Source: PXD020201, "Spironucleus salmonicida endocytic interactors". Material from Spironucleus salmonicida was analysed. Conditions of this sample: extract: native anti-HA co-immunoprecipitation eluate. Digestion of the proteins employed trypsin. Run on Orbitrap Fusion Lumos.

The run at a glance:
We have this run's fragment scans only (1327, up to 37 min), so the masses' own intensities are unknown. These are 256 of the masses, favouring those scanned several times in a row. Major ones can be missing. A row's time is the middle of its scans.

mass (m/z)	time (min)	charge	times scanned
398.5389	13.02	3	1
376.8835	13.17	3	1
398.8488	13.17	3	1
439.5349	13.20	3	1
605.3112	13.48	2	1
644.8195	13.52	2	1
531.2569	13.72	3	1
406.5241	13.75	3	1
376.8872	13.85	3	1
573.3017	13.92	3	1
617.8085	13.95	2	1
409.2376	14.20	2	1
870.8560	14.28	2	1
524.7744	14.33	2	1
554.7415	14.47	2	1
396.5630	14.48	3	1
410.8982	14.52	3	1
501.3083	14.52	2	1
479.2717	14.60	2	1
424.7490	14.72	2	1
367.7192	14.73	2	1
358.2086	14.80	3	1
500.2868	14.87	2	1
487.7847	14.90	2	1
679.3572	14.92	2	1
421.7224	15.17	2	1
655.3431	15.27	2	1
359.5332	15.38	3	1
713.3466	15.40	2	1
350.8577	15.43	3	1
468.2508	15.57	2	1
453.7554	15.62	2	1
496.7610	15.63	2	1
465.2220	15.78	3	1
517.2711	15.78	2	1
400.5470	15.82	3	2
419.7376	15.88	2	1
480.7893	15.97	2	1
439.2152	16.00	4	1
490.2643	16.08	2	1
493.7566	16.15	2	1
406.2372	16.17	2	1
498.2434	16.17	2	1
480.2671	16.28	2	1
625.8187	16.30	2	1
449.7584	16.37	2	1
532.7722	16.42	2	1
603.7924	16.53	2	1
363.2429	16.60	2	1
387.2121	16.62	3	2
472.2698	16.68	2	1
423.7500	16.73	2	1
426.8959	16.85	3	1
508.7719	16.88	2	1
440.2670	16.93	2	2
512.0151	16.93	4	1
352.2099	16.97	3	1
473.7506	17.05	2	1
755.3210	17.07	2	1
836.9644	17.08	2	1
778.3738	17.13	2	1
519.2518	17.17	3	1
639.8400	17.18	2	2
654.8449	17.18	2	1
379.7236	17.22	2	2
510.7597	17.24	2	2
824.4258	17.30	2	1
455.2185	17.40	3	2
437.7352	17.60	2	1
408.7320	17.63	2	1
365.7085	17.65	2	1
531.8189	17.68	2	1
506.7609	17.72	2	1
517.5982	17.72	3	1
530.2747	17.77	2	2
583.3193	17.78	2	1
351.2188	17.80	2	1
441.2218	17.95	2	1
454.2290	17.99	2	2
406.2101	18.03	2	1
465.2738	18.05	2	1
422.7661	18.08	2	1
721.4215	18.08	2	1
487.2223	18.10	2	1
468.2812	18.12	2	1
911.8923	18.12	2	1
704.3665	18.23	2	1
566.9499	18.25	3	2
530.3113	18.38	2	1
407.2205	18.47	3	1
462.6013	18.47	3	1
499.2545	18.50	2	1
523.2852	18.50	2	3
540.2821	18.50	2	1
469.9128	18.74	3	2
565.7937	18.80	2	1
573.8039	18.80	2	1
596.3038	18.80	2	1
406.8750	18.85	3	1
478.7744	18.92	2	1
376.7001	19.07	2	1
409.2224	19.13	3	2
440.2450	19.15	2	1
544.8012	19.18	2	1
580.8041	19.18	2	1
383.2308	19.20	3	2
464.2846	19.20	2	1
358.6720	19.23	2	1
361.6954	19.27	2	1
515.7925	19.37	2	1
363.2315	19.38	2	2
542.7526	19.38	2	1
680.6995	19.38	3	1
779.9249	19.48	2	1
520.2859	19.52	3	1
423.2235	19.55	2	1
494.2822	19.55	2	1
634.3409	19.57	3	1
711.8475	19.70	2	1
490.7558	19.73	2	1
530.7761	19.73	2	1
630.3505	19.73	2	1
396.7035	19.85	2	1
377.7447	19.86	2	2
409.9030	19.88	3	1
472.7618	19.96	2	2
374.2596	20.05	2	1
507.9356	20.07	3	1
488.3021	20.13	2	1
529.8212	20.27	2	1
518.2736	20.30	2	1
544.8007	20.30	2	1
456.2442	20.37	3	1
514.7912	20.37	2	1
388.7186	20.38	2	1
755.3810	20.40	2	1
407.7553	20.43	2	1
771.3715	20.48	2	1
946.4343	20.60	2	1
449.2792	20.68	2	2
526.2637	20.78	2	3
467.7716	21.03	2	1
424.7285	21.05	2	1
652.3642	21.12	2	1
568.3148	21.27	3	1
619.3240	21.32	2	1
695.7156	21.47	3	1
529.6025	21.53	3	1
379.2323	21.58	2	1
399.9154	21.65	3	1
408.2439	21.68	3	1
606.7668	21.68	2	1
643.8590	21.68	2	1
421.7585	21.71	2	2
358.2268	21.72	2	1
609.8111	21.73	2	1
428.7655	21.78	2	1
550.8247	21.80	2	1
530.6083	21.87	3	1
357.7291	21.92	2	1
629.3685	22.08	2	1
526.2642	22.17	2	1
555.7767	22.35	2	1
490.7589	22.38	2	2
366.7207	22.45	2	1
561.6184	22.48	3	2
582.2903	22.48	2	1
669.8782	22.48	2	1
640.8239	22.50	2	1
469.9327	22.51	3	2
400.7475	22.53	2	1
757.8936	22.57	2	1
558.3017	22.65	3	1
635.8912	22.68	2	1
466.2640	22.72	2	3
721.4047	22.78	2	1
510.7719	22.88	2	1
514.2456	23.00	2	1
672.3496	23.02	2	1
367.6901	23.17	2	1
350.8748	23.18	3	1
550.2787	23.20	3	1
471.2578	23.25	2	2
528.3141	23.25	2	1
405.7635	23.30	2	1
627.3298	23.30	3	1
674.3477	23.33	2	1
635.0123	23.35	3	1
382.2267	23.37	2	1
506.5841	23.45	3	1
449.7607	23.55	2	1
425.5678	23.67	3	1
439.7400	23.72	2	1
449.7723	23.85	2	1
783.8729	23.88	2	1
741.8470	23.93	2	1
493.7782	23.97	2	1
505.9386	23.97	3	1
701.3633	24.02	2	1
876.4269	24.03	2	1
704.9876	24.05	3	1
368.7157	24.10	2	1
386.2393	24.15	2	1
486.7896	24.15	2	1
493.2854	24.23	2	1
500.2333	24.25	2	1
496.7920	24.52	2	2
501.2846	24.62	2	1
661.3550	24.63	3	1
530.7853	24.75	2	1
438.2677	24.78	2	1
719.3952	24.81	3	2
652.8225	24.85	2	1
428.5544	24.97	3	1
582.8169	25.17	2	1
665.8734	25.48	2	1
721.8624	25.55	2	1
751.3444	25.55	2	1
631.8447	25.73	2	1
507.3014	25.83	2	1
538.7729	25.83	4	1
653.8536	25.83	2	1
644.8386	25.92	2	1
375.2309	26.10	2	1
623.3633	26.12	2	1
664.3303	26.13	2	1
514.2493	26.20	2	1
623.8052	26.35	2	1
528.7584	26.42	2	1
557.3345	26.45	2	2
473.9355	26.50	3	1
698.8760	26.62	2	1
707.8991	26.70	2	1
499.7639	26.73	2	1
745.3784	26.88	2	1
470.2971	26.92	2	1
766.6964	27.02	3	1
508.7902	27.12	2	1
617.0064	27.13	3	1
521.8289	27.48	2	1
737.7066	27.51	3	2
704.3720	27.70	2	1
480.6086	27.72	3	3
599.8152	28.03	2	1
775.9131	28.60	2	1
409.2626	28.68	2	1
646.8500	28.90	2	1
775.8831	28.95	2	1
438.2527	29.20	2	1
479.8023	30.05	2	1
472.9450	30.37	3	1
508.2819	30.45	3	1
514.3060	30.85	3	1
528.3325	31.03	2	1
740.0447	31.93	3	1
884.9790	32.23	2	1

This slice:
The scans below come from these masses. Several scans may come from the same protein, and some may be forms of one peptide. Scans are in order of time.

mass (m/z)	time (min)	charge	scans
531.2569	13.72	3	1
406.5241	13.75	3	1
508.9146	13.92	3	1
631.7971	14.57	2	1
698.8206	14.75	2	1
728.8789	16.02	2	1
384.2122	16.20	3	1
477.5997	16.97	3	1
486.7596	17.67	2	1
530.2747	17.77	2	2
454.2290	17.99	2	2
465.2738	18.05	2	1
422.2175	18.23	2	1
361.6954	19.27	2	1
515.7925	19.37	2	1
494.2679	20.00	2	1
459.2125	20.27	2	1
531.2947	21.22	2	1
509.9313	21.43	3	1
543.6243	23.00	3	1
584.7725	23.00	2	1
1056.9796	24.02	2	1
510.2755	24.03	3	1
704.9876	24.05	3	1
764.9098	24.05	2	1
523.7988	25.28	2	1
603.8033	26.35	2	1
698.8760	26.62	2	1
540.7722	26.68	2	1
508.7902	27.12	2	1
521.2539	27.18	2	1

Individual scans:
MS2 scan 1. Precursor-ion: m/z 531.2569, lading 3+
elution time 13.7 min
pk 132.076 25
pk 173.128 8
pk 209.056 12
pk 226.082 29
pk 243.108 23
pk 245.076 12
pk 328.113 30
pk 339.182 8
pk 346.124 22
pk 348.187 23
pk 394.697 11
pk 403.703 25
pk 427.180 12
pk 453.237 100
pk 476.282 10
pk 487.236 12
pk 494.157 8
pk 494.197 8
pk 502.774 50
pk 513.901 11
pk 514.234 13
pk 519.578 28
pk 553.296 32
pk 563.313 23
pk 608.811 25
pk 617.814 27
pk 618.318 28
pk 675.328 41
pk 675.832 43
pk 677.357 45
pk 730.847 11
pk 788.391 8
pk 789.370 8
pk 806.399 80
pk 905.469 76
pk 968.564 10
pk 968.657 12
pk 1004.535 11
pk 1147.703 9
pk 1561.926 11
Peptide call: NQDETVVENSKNSK (prob. 0.99)
Peak identities:
  348.187 y_3 +NSK
  476.282 y_4 +K
  563.313 y_5 +S
  677.357 y_6 +N
  339.182 y_6++
  806.399 y_7 +E
  403.703 y_7++
  905.469 y_8 +V
  453.237 y_8++
  1004.535 y_9 +V
  502.774 y_9++
  553.296 y_10++ +T
  617.814 y_11++ +E
  675.328 y_12++ +D
  243.108 b_2 +NQ
  788.391 y_7-H2O
  789.370 y_7-NH3
  394.697 y_7-H2O++
  608.811 y_11-H2O++
  730.847 y_13-NH3++
  226.082 b_2-NH3
  245.076 internal-DE
  328.113 internal-DET-H2O
  346.124 internal-DET
  618.318 y_11++ 13C
  675.832 y_12++ 13C

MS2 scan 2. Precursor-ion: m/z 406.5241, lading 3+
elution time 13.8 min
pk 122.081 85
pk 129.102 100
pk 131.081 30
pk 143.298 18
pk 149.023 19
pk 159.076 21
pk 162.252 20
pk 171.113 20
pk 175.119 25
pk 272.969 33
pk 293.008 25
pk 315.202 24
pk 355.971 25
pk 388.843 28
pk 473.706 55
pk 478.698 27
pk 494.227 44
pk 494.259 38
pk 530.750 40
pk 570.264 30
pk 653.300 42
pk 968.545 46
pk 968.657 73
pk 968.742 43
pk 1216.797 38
Peptide call: SALTQM(+15.99)HEER (prob. 0.90)
Peak identities:
  175.119 y_1 +R
  570.264 y_4 +HEE
  473.706 y_7++ +TQM(+15.99)
  159.076 b_2 +SA
  653.300 y_5-CH4SO
  131.081 a_2

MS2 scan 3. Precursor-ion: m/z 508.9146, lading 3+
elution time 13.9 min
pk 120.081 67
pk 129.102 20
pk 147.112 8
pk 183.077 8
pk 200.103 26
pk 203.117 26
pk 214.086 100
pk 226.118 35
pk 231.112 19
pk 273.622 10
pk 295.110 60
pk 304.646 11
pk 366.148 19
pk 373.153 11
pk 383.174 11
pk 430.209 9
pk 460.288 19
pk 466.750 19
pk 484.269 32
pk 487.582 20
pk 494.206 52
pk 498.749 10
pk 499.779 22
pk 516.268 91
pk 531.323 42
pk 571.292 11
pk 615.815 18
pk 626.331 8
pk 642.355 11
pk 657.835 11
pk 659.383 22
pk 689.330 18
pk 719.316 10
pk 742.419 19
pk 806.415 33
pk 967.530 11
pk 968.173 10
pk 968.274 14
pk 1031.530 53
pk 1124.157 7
Peptide call: FM(+15.99)AQPQM(+15.99)QAANKK (prob. 0.99)
Peak identities:
  147.112 y_1 +K
  460.288 y_4 +ANK
  531.323 y_5 +A
  659.383 y_6 +Q
  806.415 y_7 +M(+15.99)
  1031.530 y_9 +PQ
  516.268 y_9++
  615.815 y_11++ +AQ
  689.330 y_12++ +M(+15.99)
  295.110 b_2 +FM(+15.99)
  366.148 b_3 +A
  494.206 b_4 +Q
  719.316 b_6 +PQ
  129.102 y_1-H2O
  642.355 y_6-NH3
  742.419 y_7-CH4SO
  967.530 y_9-CH4SO
  484.269 y_9-CH4SO++
  231.112 b_2-CH4SO
  430.209 b_4-CH4SO
  487.582 p-CH4SO+++
  200.103 internal-AQ
  226.118 internal-QP
  373.153 internal-PQM(+15.99)
  120.081 Imm-F

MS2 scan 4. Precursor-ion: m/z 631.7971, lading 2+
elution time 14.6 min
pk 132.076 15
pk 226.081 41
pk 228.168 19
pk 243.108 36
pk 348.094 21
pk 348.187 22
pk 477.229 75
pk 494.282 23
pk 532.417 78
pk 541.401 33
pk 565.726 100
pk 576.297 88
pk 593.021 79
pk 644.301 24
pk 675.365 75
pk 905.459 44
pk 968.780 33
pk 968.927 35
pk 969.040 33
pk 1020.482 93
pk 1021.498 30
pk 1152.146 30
Against scan 1, the neutral mass is about 329.17 Da lighter. Recurring here: that scan's b_2 and y_3. Shifted by that mass: that scan's y_7 to 477.229 (y_4 here), y_8 to 576.297 (y_5 here), y_9 to 675.365 (y_6 here).
Peptide call: NQDETVVENSK (prob. 0.99)
Peak identities:
  348.187 y_3 +NSK
  477.229 y_4 +E
  576.297 y_5 +V
  675.365 y_6 +V
  905.459 y_8 +ET
  1020.482 y_9 +D
  243.108 b_2 +NQ
  226.081 b_2-NH3

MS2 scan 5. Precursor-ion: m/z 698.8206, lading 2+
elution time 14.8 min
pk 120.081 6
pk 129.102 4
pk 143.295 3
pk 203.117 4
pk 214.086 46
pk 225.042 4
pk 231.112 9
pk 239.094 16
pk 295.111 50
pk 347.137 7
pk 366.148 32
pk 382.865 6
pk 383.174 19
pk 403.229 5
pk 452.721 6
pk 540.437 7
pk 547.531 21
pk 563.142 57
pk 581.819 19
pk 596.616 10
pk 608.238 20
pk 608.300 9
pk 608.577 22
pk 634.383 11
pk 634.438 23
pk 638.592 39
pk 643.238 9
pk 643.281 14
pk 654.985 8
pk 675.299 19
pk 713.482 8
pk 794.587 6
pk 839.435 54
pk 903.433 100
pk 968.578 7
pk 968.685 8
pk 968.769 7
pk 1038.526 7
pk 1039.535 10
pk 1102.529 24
Against scan 3, this peptide measures about 128.10 Da lighter. The peaks in common include that scan's b_2 and b_3. Moved by the same mass: that scan's y_5 to 403.229 (y_4 here), y_9 to 903.433 (y_8 here).
Peptide call: FM(+15.99)AQPQM(+15.99)QAANK (prob. 0.90)
Peak identities:
  403.229 y_4
  903.433 y_8
  1102.529 y_10 +AQ
  295.111 b_2 +FM(+15.99)
  366.148 b_3 +A
  129.102 y_1-H2O
  839.435 y_8-CH4SO
  1038.526 y_10-CH4SO
  231.112 b_2-CH4SO
  347.137 internal-M(+15.99)AQ
  643.281 internal-PQM(+15.99)QAA
  120.081 Imm-F

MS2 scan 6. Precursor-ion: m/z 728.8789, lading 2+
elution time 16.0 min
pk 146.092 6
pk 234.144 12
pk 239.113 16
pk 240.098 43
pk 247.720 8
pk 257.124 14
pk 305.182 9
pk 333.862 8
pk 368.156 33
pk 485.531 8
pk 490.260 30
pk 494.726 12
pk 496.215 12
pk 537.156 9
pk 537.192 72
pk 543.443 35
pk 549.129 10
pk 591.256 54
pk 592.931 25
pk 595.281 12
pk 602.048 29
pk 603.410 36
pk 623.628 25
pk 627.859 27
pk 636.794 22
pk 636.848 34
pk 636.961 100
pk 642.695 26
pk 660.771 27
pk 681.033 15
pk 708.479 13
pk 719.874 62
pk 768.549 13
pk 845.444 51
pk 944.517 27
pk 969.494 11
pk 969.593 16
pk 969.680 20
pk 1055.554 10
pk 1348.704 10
Peptide call: QQQQVNLQANASK (prob. 0.99)
Peak identities:
  234.144 y_2 +SK
  305.182 y_3 +A
  490.260 y_5 +AN
  845.444 y_8 +NLQ
  944.517 y_9 +V
  257.124 b_2 +QQ
  1055.554 y_10-NH3
  239.113 b_2-H2O
  240.098 b_2-NH3
  368.156 b_3-NH3
  496.215 b_4-NH3
  595.281 b_5-NH3
  719.874 p-H2O++

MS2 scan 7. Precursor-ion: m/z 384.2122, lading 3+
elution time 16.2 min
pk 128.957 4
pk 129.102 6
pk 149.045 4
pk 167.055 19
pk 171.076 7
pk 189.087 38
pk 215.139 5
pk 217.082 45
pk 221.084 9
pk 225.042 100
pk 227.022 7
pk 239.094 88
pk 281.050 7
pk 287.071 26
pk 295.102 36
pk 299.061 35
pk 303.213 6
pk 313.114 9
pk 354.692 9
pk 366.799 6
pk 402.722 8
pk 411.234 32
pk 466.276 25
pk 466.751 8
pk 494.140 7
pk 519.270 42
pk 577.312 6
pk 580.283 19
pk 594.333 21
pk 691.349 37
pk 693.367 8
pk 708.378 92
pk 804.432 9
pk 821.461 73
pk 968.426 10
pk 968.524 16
Peptide call: ISELNQYRK (prob. 0.99)
Peak identities:
  303.213 y_2 +RK
  466.276 y_3 +Y
  594.333 y_4 +Q
  708.378 y_5 +N
  354.692 y_5++
  821.461 y_6 +L
  411.234 y_6++
  519.270 y_8++ +SE
  129.102 y_1-H2O
  577.312 y_4-NH3
  691.349 y_5-NH3
  804.432 y_6-NH3
  402.722 y_6-NH3++
  466.751 y_7-H2O++
  189.087 internal-SE-CO
  217.082 internal-SE

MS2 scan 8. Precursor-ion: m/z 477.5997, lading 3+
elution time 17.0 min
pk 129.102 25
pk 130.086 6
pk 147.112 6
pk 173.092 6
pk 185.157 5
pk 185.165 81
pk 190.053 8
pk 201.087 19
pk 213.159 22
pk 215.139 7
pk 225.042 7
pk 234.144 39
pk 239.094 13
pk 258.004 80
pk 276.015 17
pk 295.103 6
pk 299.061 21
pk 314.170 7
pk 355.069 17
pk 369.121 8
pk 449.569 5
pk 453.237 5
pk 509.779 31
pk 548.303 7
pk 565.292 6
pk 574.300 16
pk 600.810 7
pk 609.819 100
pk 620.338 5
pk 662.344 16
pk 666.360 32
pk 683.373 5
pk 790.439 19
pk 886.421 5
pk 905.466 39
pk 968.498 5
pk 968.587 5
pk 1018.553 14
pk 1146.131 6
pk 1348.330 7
Peptide call: VIAEIDKNSQVSK (prob. 0.99)
Peak identities:
  147.112 y_1 +K
  234.144 y_2 +S
  548.303 y_5 +SQV
  662.344 y_6 +N
  790.439 y_7 +K
  905.466 y_8 +D
  453.237 y_8++
  1018.553 y_9 +I
  509.779 y_9++
  574.300 y_10++ +E
  609.819 y_11++ +A
  666.360 y_12++ +I
  213.159 b_2 +VI
  129.102 y_1-H2O
  130.086 y_1-NH3
  565.292 y_10-H2O++
  600.810 y_11-H2O++
  185.165 a_2
  173.092 internal-AE-CO
  201.087 internal-AE
  314.170 internal-IAE

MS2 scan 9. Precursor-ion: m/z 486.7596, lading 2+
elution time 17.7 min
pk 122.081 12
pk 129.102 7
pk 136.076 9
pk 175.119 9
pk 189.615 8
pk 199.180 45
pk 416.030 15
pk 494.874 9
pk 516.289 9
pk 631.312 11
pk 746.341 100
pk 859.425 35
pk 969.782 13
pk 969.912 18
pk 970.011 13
Peptide call: LLDDNVQR (prob. 0.99)
Peak identities:
  175.119 y_1 +R
  516.289 y_4 +NVQ
  631.312 y_5 +D
  746.341 y_6 +D
  859.425 y_7 +L
  199.180 a_2

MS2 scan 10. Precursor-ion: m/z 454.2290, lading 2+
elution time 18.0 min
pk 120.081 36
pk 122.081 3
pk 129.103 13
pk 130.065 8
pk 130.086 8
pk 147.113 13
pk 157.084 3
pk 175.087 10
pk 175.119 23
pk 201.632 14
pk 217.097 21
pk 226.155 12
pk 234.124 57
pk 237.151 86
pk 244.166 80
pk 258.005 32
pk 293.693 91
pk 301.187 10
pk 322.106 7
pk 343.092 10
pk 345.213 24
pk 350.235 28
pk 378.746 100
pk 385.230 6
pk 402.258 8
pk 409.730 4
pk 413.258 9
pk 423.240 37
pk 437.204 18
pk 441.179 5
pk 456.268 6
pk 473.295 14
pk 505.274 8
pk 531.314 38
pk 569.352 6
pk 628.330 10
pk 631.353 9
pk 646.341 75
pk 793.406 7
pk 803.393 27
Peptide call: NFDSVTPK (prob. 0.99)
Peak identities:
  147.113 y_1 +K
  244.166 y_2 +P
  345.213 y_3 +T
  531.314 y_5 +SV
  646.341 y_6 +D
  793.406 y_7 +F
  129.103 y_1-H2O
  130.086 y_1-NH3
  226.155 y_2-H2O
  628.330 y_6-H2O
  234.124 a_2
  120.081 Imm-F

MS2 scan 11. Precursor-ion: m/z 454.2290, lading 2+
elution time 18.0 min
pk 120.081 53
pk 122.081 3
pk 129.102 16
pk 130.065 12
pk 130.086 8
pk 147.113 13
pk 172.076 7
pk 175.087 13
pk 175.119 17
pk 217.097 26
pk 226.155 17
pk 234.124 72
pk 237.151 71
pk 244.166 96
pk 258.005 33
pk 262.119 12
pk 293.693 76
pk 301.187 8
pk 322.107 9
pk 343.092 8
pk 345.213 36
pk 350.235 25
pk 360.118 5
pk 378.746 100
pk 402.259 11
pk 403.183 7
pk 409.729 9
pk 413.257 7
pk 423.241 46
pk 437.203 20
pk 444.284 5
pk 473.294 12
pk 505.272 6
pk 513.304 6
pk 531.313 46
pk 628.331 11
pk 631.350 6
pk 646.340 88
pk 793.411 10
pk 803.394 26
Same precursor as scan 10 and at about the same time. Recurring here: that scan's y_1, y_2, y_3, y_5, y_6 and y_7.
Peptide call: NFDSVTPK (prob. 0.99)
Peak identities:
  147.113 y_1 +K
  244.166 y_2 +P
  345.213 y_3 +T
  444.284 y_4 +V
  531.313 y_5 +S
  646.340 y_6 +D
  793.411 y_7 +F
  262.119 b_2 +NF
  129.102 y_1-H2O
  130.086 y_1-NH3
  226.155 y_2-H2O
  513.304 y_5-H2O
  628.331 y_6-H2O
  360.118 b_3-NH3
  234.124 a_2
  403.183 internal-DSVT
  120.081 Imm-F

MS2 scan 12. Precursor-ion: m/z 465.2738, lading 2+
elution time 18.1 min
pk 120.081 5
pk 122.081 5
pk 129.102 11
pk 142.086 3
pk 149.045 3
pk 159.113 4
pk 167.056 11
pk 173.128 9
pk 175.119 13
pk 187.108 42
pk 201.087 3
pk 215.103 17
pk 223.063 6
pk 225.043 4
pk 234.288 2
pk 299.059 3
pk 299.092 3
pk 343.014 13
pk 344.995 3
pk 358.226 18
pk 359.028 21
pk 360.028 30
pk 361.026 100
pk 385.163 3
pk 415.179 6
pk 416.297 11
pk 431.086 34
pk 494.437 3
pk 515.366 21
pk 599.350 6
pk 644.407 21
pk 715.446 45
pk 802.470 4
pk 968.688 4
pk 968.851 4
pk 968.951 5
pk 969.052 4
Peptide call: DVAEVIKR (prob. 0.99)
Peak identities:
  175.119 y_1 +R
  416.297 y_3 +IK
  515.366 y_4 +V
  644.407 y_5 +E
  715.446 y_6 +A
  358.226 y_6++
  215.103 b_2 +DV
  415.179 b_4 +AE
  187.108 a_2

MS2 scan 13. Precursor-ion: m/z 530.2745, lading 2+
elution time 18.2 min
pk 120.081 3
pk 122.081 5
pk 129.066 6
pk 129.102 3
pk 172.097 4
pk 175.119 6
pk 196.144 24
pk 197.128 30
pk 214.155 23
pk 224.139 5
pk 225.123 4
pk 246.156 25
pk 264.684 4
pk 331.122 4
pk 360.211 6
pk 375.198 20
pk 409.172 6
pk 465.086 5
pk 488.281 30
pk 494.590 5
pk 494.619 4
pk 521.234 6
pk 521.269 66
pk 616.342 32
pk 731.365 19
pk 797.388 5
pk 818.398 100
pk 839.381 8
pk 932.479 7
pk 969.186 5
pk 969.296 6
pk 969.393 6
Peptide call: QISDQLEAR (prob. 0.99)
Peak identities:
  175.119 y_1 +R
  246.156 y_2 +A
  375.198 y_3 +E
  488.281 y_4 +L
  616.342 y_5 +Q
  731.365 y_6 +D
  818.398 y_7 +S
  224.139 b_2-H2O
  225.123 b_2-NH3
  214.155 a_2
  521.269 p-H2O++
  331.122 internal-SDQ

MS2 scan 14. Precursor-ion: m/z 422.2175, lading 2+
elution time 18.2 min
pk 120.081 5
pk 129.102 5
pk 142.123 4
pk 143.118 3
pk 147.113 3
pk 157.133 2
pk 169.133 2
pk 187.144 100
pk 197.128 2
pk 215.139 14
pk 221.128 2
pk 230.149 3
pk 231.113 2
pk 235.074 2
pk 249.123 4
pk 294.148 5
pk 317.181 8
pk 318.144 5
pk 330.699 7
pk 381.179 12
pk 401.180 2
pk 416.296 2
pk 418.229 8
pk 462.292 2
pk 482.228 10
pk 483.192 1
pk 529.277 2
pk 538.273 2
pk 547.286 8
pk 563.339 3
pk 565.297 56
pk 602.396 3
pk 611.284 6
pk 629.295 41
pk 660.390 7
Peptide call: TIFTSM(+15.99)K (prob. 0.99)
Peak identities:
  147.113 y_1 +K
  294.148 y_2 +M(+15.99)
  381.179 y_3 +S
  482.228 y_4 +T
  629.295 y_5 +F
  215.139 b_2 +TI
  129.102 y_1-H2O
  230.149 y_2-CH4SO
  317.181 y_3-CH4SO
  418.229 y_4-CH4SO
  565.297 y_5-CH4SO
  611.284 y_5-H2O
  197.128 b_2-H2O
  187.144 a_2
  221.128 internal-FT-CO
  231.113 internal-FT-H2O
  235.074 internal-SM(+15.99)
  249.123 internal-FT
  483.192 internal-FTSM(+15.99)
  120.081 Imm-F

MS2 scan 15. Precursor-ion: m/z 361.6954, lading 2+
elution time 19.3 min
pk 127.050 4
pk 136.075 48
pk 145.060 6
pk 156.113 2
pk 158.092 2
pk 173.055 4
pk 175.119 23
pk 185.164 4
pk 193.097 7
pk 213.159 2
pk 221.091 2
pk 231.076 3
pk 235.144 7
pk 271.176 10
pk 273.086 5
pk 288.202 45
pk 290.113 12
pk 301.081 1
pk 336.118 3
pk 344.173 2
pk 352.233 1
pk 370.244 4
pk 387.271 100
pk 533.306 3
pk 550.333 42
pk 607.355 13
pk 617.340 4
Peptide call: not identified

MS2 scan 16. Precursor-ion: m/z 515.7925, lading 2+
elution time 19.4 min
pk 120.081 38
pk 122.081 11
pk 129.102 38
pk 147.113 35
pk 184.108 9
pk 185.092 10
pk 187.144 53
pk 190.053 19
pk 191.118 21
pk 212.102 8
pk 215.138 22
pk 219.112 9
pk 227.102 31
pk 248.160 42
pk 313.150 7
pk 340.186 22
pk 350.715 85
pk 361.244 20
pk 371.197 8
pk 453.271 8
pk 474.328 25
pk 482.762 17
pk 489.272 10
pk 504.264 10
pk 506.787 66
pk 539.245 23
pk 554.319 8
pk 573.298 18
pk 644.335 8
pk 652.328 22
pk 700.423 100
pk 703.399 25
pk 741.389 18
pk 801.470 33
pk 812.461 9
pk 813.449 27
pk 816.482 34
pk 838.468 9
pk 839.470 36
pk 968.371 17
Peptide call: QTTPEIITK (prob. 0.99)
Peak identities:
  147.113 y_1 +K
  248.160 y_2 +T
  361.244 y_3 +I
  474.328 y_4 +I
  700.423 y_6 +PE
  350.715 y_6++
  801.470 y_7 +T
  129.102 y_1-H2O
  212.102 b_2-H2O
  313.150 b_3-H2O
  539.245 b_5-H2O
  652.328 b_6-H2O
  506.787 p-H2O++
  187.144 internal-IT-CO
  215.138 internal-IT
  227.102 internal-PE
  340.186 internal-PEI
  453.271 internal-PEII
  554.319 internal-PEIIT

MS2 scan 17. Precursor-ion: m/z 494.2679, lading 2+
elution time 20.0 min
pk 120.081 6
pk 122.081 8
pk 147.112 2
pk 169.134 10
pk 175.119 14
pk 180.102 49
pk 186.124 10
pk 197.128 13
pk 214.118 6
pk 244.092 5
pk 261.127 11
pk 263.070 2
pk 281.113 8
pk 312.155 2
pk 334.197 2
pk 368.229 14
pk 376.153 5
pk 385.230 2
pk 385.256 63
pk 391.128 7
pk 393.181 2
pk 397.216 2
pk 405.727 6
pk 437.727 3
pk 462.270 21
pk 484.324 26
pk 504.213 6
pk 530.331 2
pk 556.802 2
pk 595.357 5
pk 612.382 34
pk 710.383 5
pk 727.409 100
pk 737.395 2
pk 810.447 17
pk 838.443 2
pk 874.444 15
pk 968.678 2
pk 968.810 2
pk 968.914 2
Peptide call: LM(+15.99)DQVPIR (prob. 0.99)
Peak identities:
  175.119 y_1 +R
  385.256 y_3 +PI
  484.324 y_4 +V
  612.382 y_5 +Q
  727.409 y_6 +D
  874.444 y_7 +M(+15.99)
  437.727 y_7++
  261.127 b_2 +LM(+15.99)
  376.153 b_3 +D
  504.213 b_4 +Q
  368.229 y_3-NH3
  595.357 y_5-NH3
  710.383 y_6-NH3
  810.447 y_7-CH4SO
  405.727 y_7-CH4SO++
  197.128 b_2-CH4SO
  312.155 b_3-CH4SO
  462.270 p-CH4SO++
  244.092 internal-DQ
  263.070 internal-M(+15.99)D
  391.128 internal-M(+15.99)DQ

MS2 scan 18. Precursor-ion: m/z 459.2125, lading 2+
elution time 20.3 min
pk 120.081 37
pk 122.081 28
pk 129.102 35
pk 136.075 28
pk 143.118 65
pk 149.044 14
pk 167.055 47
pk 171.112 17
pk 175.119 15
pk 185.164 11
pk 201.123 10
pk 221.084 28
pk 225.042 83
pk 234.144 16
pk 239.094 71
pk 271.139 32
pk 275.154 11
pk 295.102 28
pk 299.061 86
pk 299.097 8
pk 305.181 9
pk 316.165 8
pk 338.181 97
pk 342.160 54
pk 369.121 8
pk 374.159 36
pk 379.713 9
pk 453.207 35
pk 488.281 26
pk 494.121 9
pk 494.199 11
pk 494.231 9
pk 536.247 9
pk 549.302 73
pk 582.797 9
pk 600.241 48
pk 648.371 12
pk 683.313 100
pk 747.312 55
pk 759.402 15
Peptide call: AVFM(+15.99)DYR (prob. 0.99)
Peak identities:
  175.119 y_1 +R
  338.181 y_2 +Y
  453.207 y_3 +D
  600.241 y_4 +M(+15.99)
  747.312 y_5 +F
  374.159 y_5++
  171.112 b_2 +AV
  536.247 y_4-CH4SO
  683.313 y_5-CH4SO
  342.160 y_5-CH4SO++
  143.118 a_2
  120.081 Imm-F
  136.075 Imm-Y

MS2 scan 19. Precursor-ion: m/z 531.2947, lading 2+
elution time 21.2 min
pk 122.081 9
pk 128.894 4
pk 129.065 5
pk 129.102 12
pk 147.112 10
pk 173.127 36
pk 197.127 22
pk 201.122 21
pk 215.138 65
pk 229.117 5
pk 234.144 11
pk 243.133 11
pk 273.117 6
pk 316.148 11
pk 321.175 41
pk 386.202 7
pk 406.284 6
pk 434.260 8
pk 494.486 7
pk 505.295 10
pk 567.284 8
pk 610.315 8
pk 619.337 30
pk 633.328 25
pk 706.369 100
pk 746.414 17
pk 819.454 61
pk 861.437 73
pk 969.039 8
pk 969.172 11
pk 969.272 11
Peptide call: EILSNAISSK (prob. 0.99)
Peak identities:
  147.112 y_1 +K
  234.144 y_2 +S
  321.175 y_3 +S
  434.260 y_4 +I
  505.295 y_5 +A
  619.337 y_6 +N
  706.369 y_7 +S
  819.454 y_8 +L
  243.133 b_2 +EI
  129.102 y_1-H2O
  610.315 b_6-H2O
  215.138 a_2
  173.127 internal-LS-CO
  201.122 internal-LS
  273.117 internal-SNA
  386.202 internal-LSNA

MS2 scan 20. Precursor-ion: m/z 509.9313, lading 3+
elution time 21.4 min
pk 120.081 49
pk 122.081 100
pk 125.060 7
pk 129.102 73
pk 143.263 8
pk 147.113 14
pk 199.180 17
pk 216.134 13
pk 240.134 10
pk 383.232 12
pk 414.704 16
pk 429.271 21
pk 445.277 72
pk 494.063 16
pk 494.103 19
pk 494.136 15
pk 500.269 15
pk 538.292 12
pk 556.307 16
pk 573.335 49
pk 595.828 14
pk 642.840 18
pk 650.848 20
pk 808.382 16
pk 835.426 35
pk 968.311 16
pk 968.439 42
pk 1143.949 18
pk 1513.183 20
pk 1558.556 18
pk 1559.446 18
Peptide call: SKTQFTDFQAQVK (prob. 0.99)
Peak identities:
  147.113 y_1 +K
  445.277 y_4 +AQV
  573.335 y_5 +Q
  835.426 y_7 +DF
  216.134 b_2 +SK
  808.382 b_7
  129.102 y_1-H2O
  556.307 y_5-NH3
  120.081 Imm-F

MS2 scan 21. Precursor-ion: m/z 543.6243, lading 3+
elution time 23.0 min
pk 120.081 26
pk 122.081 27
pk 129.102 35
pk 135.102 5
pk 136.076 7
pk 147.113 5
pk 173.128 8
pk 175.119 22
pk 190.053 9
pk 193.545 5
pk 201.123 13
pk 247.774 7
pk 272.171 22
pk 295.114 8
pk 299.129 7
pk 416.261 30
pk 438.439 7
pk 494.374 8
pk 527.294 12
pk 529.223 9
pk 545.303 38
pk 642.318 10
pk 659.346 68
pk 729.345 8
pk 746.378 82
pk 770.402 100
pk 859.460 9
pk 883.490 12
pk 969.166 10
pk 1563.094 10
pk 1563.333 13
Peptide call: KIGQDLDLSNEQLR (prob. 0.90)
Peak identities:
  175.119 y_1 +R
  416.261 y_3 +QL
  545.303 y_4 +E
  659.346 y_5 +N
  746.378 y_6 +S
  859.460 y_7 +L
  770.402 b_7
  883.490 b_8 +L
  527.294 y_4-H2O
  642.318 y_5-NH3
  729.345 y_6-NH3
  173.128 internal-LS-CO
  201.123 internal-LS

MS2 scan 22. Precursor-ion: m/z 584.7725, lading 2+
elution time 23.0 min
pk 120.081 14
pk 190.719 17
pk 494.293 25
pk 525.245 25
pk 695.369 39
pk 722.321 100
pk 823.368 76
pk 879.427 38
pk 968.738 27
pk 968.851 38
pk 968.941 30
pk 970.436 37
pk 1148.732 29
Peptide call: TPFTFNGNDR (prob. 0.90)
Peak identities:
  722.321 y_6
  823.368 y_7 +T
  970.436 y_8 +F
  525.245 y_9-H2O++
  120.081 Imm-F

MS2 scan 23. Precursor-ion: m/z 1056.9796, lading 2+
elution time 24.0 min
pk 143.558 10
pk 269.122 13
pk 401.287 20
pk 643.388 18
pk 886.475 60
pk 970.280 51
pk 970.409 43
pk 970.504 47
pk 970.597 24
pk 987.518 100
Peptide call: TYNEDM(+15.99)ENITNENQLLR (prob. 0.90)
Peak identities:
  401.287 y_3 +LLR
  643.388 y_5 +NQ
  886.475 y_7 +NE
  987.518 y_8 +T
  970.504 y_8-NH3

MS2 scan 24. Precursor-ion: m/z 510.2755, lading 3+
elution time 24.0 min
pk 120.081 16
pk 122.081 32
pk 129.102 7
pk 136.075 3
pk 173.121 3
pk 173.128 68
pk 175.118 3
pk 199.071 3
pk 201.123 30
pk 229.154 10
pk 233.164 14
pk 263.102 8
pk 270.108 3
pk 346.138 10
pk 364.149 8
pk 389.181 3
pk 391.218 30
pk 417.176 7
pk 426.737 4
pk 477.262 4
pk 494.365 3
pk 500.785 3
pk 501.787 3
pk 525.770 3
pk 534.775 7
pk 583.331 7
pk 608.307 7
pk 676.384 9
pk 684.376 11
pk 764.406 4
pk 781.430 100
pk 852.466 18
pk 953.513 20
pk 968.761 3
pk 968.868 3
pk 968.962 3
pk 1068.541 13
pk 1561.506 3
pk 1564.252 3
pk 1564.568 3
Peptide call: TVIFDTAPTGHTLR (prob. 0.99)
Peak identities:
  175.118 y_1 +R
  583.331 y_5
  684.376 y_6 +T
  781.430 y_7 +P
  391.218 y_7++
  852.466 y_8 +A
  426.737 y_8++
  953.513 y_9 +T
  477.262 y_9++
  1068.541 y_10 +D
  534.775 y_10++
  608.307 y_11++ +F
  201.123 b_2 +TV
  764.406 y_7-NH3
  525.770 y_10-H2O++
  173.128 a_2
  263.102 internal-FD
  346.138 internal-FDT-H2O
  364.149 internal-FDT
  120.081 Imm-F

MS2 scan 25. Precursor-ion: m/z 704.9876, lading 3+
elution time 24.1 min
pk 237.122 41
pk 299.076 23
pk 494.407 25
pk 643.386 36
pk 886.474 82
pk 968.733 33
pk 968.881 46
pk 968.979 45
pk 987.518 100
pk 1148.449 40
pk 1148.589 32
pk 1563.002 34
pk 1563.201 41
The same neutral mass as scan 23, in a different charge state and at about the same time. Shared peaks include scan 23's y_5, y_7 and y_8.
Peptide call: TYNEDM(+15.99)ENITNENQLLR (prob. 0.60)
Peak identities:
  643.386 y_5
  886.474 y_7 +NE
  987.518 y_8 +T
  237.122 a_2

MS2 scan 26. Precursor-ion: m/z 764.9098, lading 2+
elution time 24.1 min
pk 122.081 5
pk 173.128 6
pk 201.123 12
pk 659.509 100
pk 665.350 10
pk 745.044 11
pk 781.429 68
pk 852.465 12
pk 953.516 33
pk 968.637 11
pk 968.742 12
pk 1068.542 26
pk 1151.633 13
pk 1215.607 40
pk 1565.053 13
The same neutral mass as scan 24, at another charge and at about the same time. The peaks in common include that scan's b_2, y_7, y_8, y_9 and y_10.
Peptide call: TVIFDTAPTGHTLR (prob. 0.90)
Peak identities:
  781.429 y_7
  852.465 y_8 +A
  953.516 y_9 +T
  1068.542 y_10 +D
  1215.607 y_11 +F
  201.123 b_2 +TV
  173.128 a_2

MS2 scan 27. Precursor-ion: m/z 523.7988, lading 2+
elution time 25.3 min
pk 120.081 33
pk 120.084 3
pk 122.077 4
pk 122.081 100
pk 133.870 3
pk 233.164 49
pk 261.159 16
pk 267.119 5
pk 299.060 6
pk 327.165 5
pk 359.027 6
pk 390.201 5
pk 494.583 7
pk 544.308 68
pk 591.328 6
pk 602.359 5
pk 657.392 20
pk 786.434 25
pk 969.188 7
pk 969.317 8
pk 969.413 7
Peptide call: FLEIPQTAK (prob. 0.90)
Peak identities:
  544.308 y_5
  657.392 y_6 +I
  786.434 y_7 +E
  261.159 b_2 +FL
  390.201 b_3 +E
  233.164 a_2
  327.165 internal-PQT
  120.081 Imm-F

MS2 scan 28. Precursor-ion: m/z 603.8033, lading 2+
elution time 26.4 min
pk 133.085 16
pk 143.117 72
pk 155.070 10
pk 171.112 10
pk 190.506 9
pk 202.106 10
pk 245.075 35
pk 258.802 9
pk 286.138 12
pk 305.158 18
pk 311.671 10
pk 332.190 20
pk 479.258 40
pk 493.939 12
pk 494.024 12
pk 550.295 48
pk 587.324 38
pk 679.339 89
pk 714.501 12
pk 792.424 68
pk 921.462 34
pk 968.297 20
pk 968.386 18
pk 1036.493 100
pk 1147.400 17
Peptide call: GIDELEAFGQK (prob. 0.99)
Peak identities:
  332.190 y_3 +GQK
  479.258 y_4 +F
  550.295 y_5 +A
  679.339 y_6 +E
  792.424 y_7 +L
  921.462 y_8 +E
  1036.493 y_9 +D
  171.112 b_2 +GI
  286.138 b_3 +D
  143.117 a_2
  245.075 internal-DE

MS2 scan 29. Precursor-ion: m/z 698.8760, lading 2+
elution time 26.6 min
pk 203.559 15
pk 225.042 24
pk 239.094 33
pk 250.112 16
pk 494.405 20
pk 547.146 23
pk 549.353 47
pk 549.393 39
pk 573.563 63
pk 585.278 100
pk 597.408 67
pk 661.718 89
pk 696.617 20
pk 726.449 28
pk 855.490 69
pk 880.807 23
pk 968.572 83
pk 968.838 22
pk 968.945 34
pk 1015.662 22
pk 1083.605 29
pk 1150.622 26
Peptide call: GGQADLEEPVILR (prob. 0.90)
Peak identities:
  597.408 y_5
  726.449 y_6 +E
  855.490 y_7 +E
  968.572 y_8 +L
  1083.605 y_9 +D

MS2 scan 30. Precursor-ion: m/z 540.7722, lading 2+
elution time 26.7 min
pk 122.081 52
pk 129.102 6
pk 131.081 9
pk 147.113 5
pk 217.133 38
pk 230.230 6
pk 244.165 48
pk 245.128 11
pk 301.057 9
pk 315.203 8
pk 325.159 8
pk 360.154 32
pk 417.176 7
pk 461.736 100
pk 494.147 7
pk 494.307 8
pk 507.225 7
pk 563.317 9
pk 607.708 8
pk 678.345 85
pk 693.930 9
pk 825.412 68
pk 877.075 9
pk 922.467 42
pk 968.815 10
Peptide call: GTPFDFTAPK (prob. 0.99)
Peak identities:
  147.113 y_1 +K
  244.165 y_2 +P
  315.203 y_3 +A
  563.317 y_5 +FT
  678.345 y_6 +D
  825.412 y_7 +F
  922.467 y_8 +P
  461.736 y_8++
  129.102 y_1-H2O
  131.081 a_2
  217.133 internal-PF-CO
  245.128 internal-PF
  360.154 internal-PFD
  507.225 internal-PFDF

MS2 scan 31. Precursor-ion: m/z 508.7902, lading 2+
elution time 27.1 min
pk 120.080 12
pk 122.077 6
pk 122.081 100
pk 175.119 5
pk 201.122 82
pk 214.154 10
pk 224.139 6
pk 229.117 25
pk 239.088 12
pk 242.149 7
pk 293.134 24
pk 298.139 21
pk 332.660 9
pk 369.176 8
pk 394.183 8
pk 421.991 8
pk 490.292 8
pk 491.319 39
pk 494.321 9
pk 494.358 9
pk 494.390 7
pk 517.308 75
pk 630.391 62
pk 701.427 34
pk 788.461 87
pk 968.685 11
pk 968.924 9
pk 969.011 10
Peptide call: DLSALGSVVR (prob. 0.99)
Peak identities:
  175.119 y_1 +R
  517.308 y_5
  630.391 y_6 +L
  701.427 y_7 +A
  788.461 y_8 +S
  229.117 b_2 +DL
  298.139 b_3-H2O
  369.176 b_4-H2O
  201.122 a_2
  242.149 internal-ALG

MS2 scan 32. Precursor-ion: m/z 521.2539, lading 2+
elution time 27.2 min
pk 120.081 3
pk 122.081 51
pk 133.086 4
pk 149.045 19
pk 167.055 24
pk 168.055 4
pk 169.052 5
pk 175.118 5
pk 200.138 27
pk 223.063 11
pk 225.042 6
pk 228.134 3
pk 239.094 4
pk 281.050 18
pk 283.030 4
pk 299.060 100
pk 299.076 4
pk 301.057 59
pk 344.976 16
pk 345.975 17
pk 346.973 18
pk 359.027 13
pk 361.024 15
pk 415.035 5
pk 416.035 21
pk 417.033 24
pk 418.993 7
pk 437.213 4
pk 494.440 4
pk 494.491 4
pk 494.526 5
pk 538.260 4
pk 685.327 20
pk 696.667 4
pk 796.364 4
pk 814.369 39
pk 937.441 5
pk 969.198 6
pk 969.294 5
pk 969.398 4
Peptide call: NIEFTFDR (prob. 0.99)
Peak identities:
  175.118 y_1 +R
  437.213 y_3 +FD
  538.260 y_4 +T
  685.327 y_5 +F
  814.369 y_6 +E
  228.134 b_2 +NI
  796.364 y_6-H2O
  200.138 a_2
  120.081 Imm-F

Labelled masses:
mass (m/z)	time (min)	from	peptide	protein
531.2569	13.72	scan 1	NQDETVVENSKNSK	Uncharacterized protein (V6LCN7)
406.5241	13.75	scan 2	SALTQM(+15.99)HEER	DUF4200 domain-containing protein (V6LID6)
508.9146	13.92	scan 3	FM(+15.99)AQPQM(+15.99)QAANKK	Short-chain dehydrogenase/reductase (A0A9P8LU20)
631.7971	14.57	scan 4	NQDETVVENSK	Uncharacterized protein (V6LCN7)
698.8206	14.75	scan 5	FM(+15.99)AQPQM(+15.99)QAANK	Short-chain dehydrogenase/reductase (A0A9P8LU20)
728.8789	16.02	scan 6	QQQQVNLQANASK	DUF4200 domain-containing protein (V6LID6)
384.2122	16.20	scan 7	ISELNQYRK	Eukaryotic initiation factor 4E (V6LT79)
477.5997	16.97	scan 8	VIAEIDKNSQVSK	DUF4200 domain-containing protein (V6LID6)
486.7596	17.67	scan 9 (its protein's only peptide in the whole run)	LLDDNVQR	Uncharacterized protein (A0A9P8LMQ5) (rests on one peptide)
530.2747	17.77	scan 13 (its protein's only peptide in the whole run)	QISDQLEAR	Uncharacterized protein (V6LEX9) (rests on one peptide)
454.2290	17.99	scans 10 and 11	NFDSVTPK	Eukaryotic initiation factor 4E (V6LT79)
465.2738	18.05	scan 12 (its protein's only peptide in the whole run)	DVAEVIKR	Annexin 9 (V6LMZ8) (rests on one peptide)
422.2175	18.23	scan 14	TIFTSM(+15.99)K	Arsenical pump-driving ATPase (V6LK67)
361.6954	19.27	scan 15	not assigned	-
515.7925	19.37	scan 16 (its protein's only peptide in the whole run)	QTTPEIITK	Uncharacterized protein (V6LC88) (rests on one peptide)
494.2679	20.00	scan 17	LM(+15.99)DQVPIR	40S ribosomal protein S3 (V6LAG7)
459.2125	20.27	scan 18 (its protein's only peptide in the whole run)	AVFM(+15.99)DYR	WD40 repeat protein (V6LYZ7) (rests on one peptide)
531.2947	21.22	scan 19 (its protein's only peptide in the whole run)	EILSNAISSK	Uncharacterized protein (V6LKU9) (rests on one peptide)
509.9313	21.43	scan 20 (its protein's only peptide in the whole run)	SKTQFTDFQAQVK	Uncharacterized protein (V6LCD4) (rests on one peptide)
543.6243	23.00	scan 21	KIGQDLDLSNEQLR	Aldose 1-epimerase (A0A9P8RU22)
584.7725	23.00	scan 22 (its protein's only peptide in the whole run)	TPFTFNGNDR	Transmembrane domain-containing protein (V6LKZ0) (rests on one peptide)
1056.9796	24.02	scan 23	TYNEDM(+15.99)ENITNENQLLR	Uncharacterized protein (V6LCN7)
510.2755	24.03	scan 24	TVIFDTAPTGHTLR	Arsenical pump-driving ATPase (V6LK67)
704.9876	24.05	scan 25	TYNEDM(+15.99)ENITNENQLLR (uncertain)	Uncharacterized protein (V6LCN7), if the peptide is right
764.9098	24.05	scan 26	TVIFDTAPTGHTLR	Arsenical pump-driving ATPase (V6LK67)
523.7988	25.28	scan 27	FLEIPQTAK	Arsenical pump-driving ATPase (V6LK67)
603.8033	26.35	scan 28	GIDELEAFGQK	Arsenical pump-driving ATPase (V6LK67)
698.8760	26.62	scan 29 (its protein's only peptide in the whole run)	GGQADLEEPVILR	Developmentally regulated GTP-binding protein 1 (V6LHB3) (rests on one peptide)
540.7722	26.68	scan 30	GTPFDFTAPK	Aldose 1-epimerase (A0A9P8RU22)
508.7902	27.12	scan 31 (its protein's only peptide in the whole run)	DLSALGSVVR	DNA sliding clamp PCNA (V6LBE1) (rests on one peptide)
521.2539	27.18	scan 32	NIEFTFDR	Eukaryotic initiation factor 4E (V6LT79)

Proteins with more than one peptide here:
- Scans 1, 4 and 23: 3 peptides of Uncharacterized protein (SS50377_18514, V6LCN7). These scans cover residues 166-179 and 223-239 of its 245 residues. Scan 25 may belong here too.
- Scans 2, 6 and 8: 3 peptides of DUF4200 domain-containing protein (SS50377_16147, V6LID6). These scans cover residues 102-111 and 208-233 of its 320 residues.
- Scans 3 and 5: 2 peptides of Short-chain dehydrogenase/reductase (SS50377_24315, A0A9P8LU20). These scans cover residues 216-228 of its 291 residues.
- Scans 7, 10, 11 and 32: 3 peptides of Eukaryotic initiation factor 4E (SS50377_12448, V6LT79). These scans cover residues 89-96, 196-204 and 224-231 of its 239 residues.
- Scans 14, 24, 26, 27 and 28: 4 peptides of Arsenical pump-driving ATPase (SS50377_15431, V6LK67). These scans cover residues 139-161, 165-171 and 294-304 of its 311 residues.
- Scans 21 and 30: 2 peptides of Aldose 1-epimerase (SS50377_28798, A0A9P8RU22). These scans cover residues 224-247 of its 348 residues.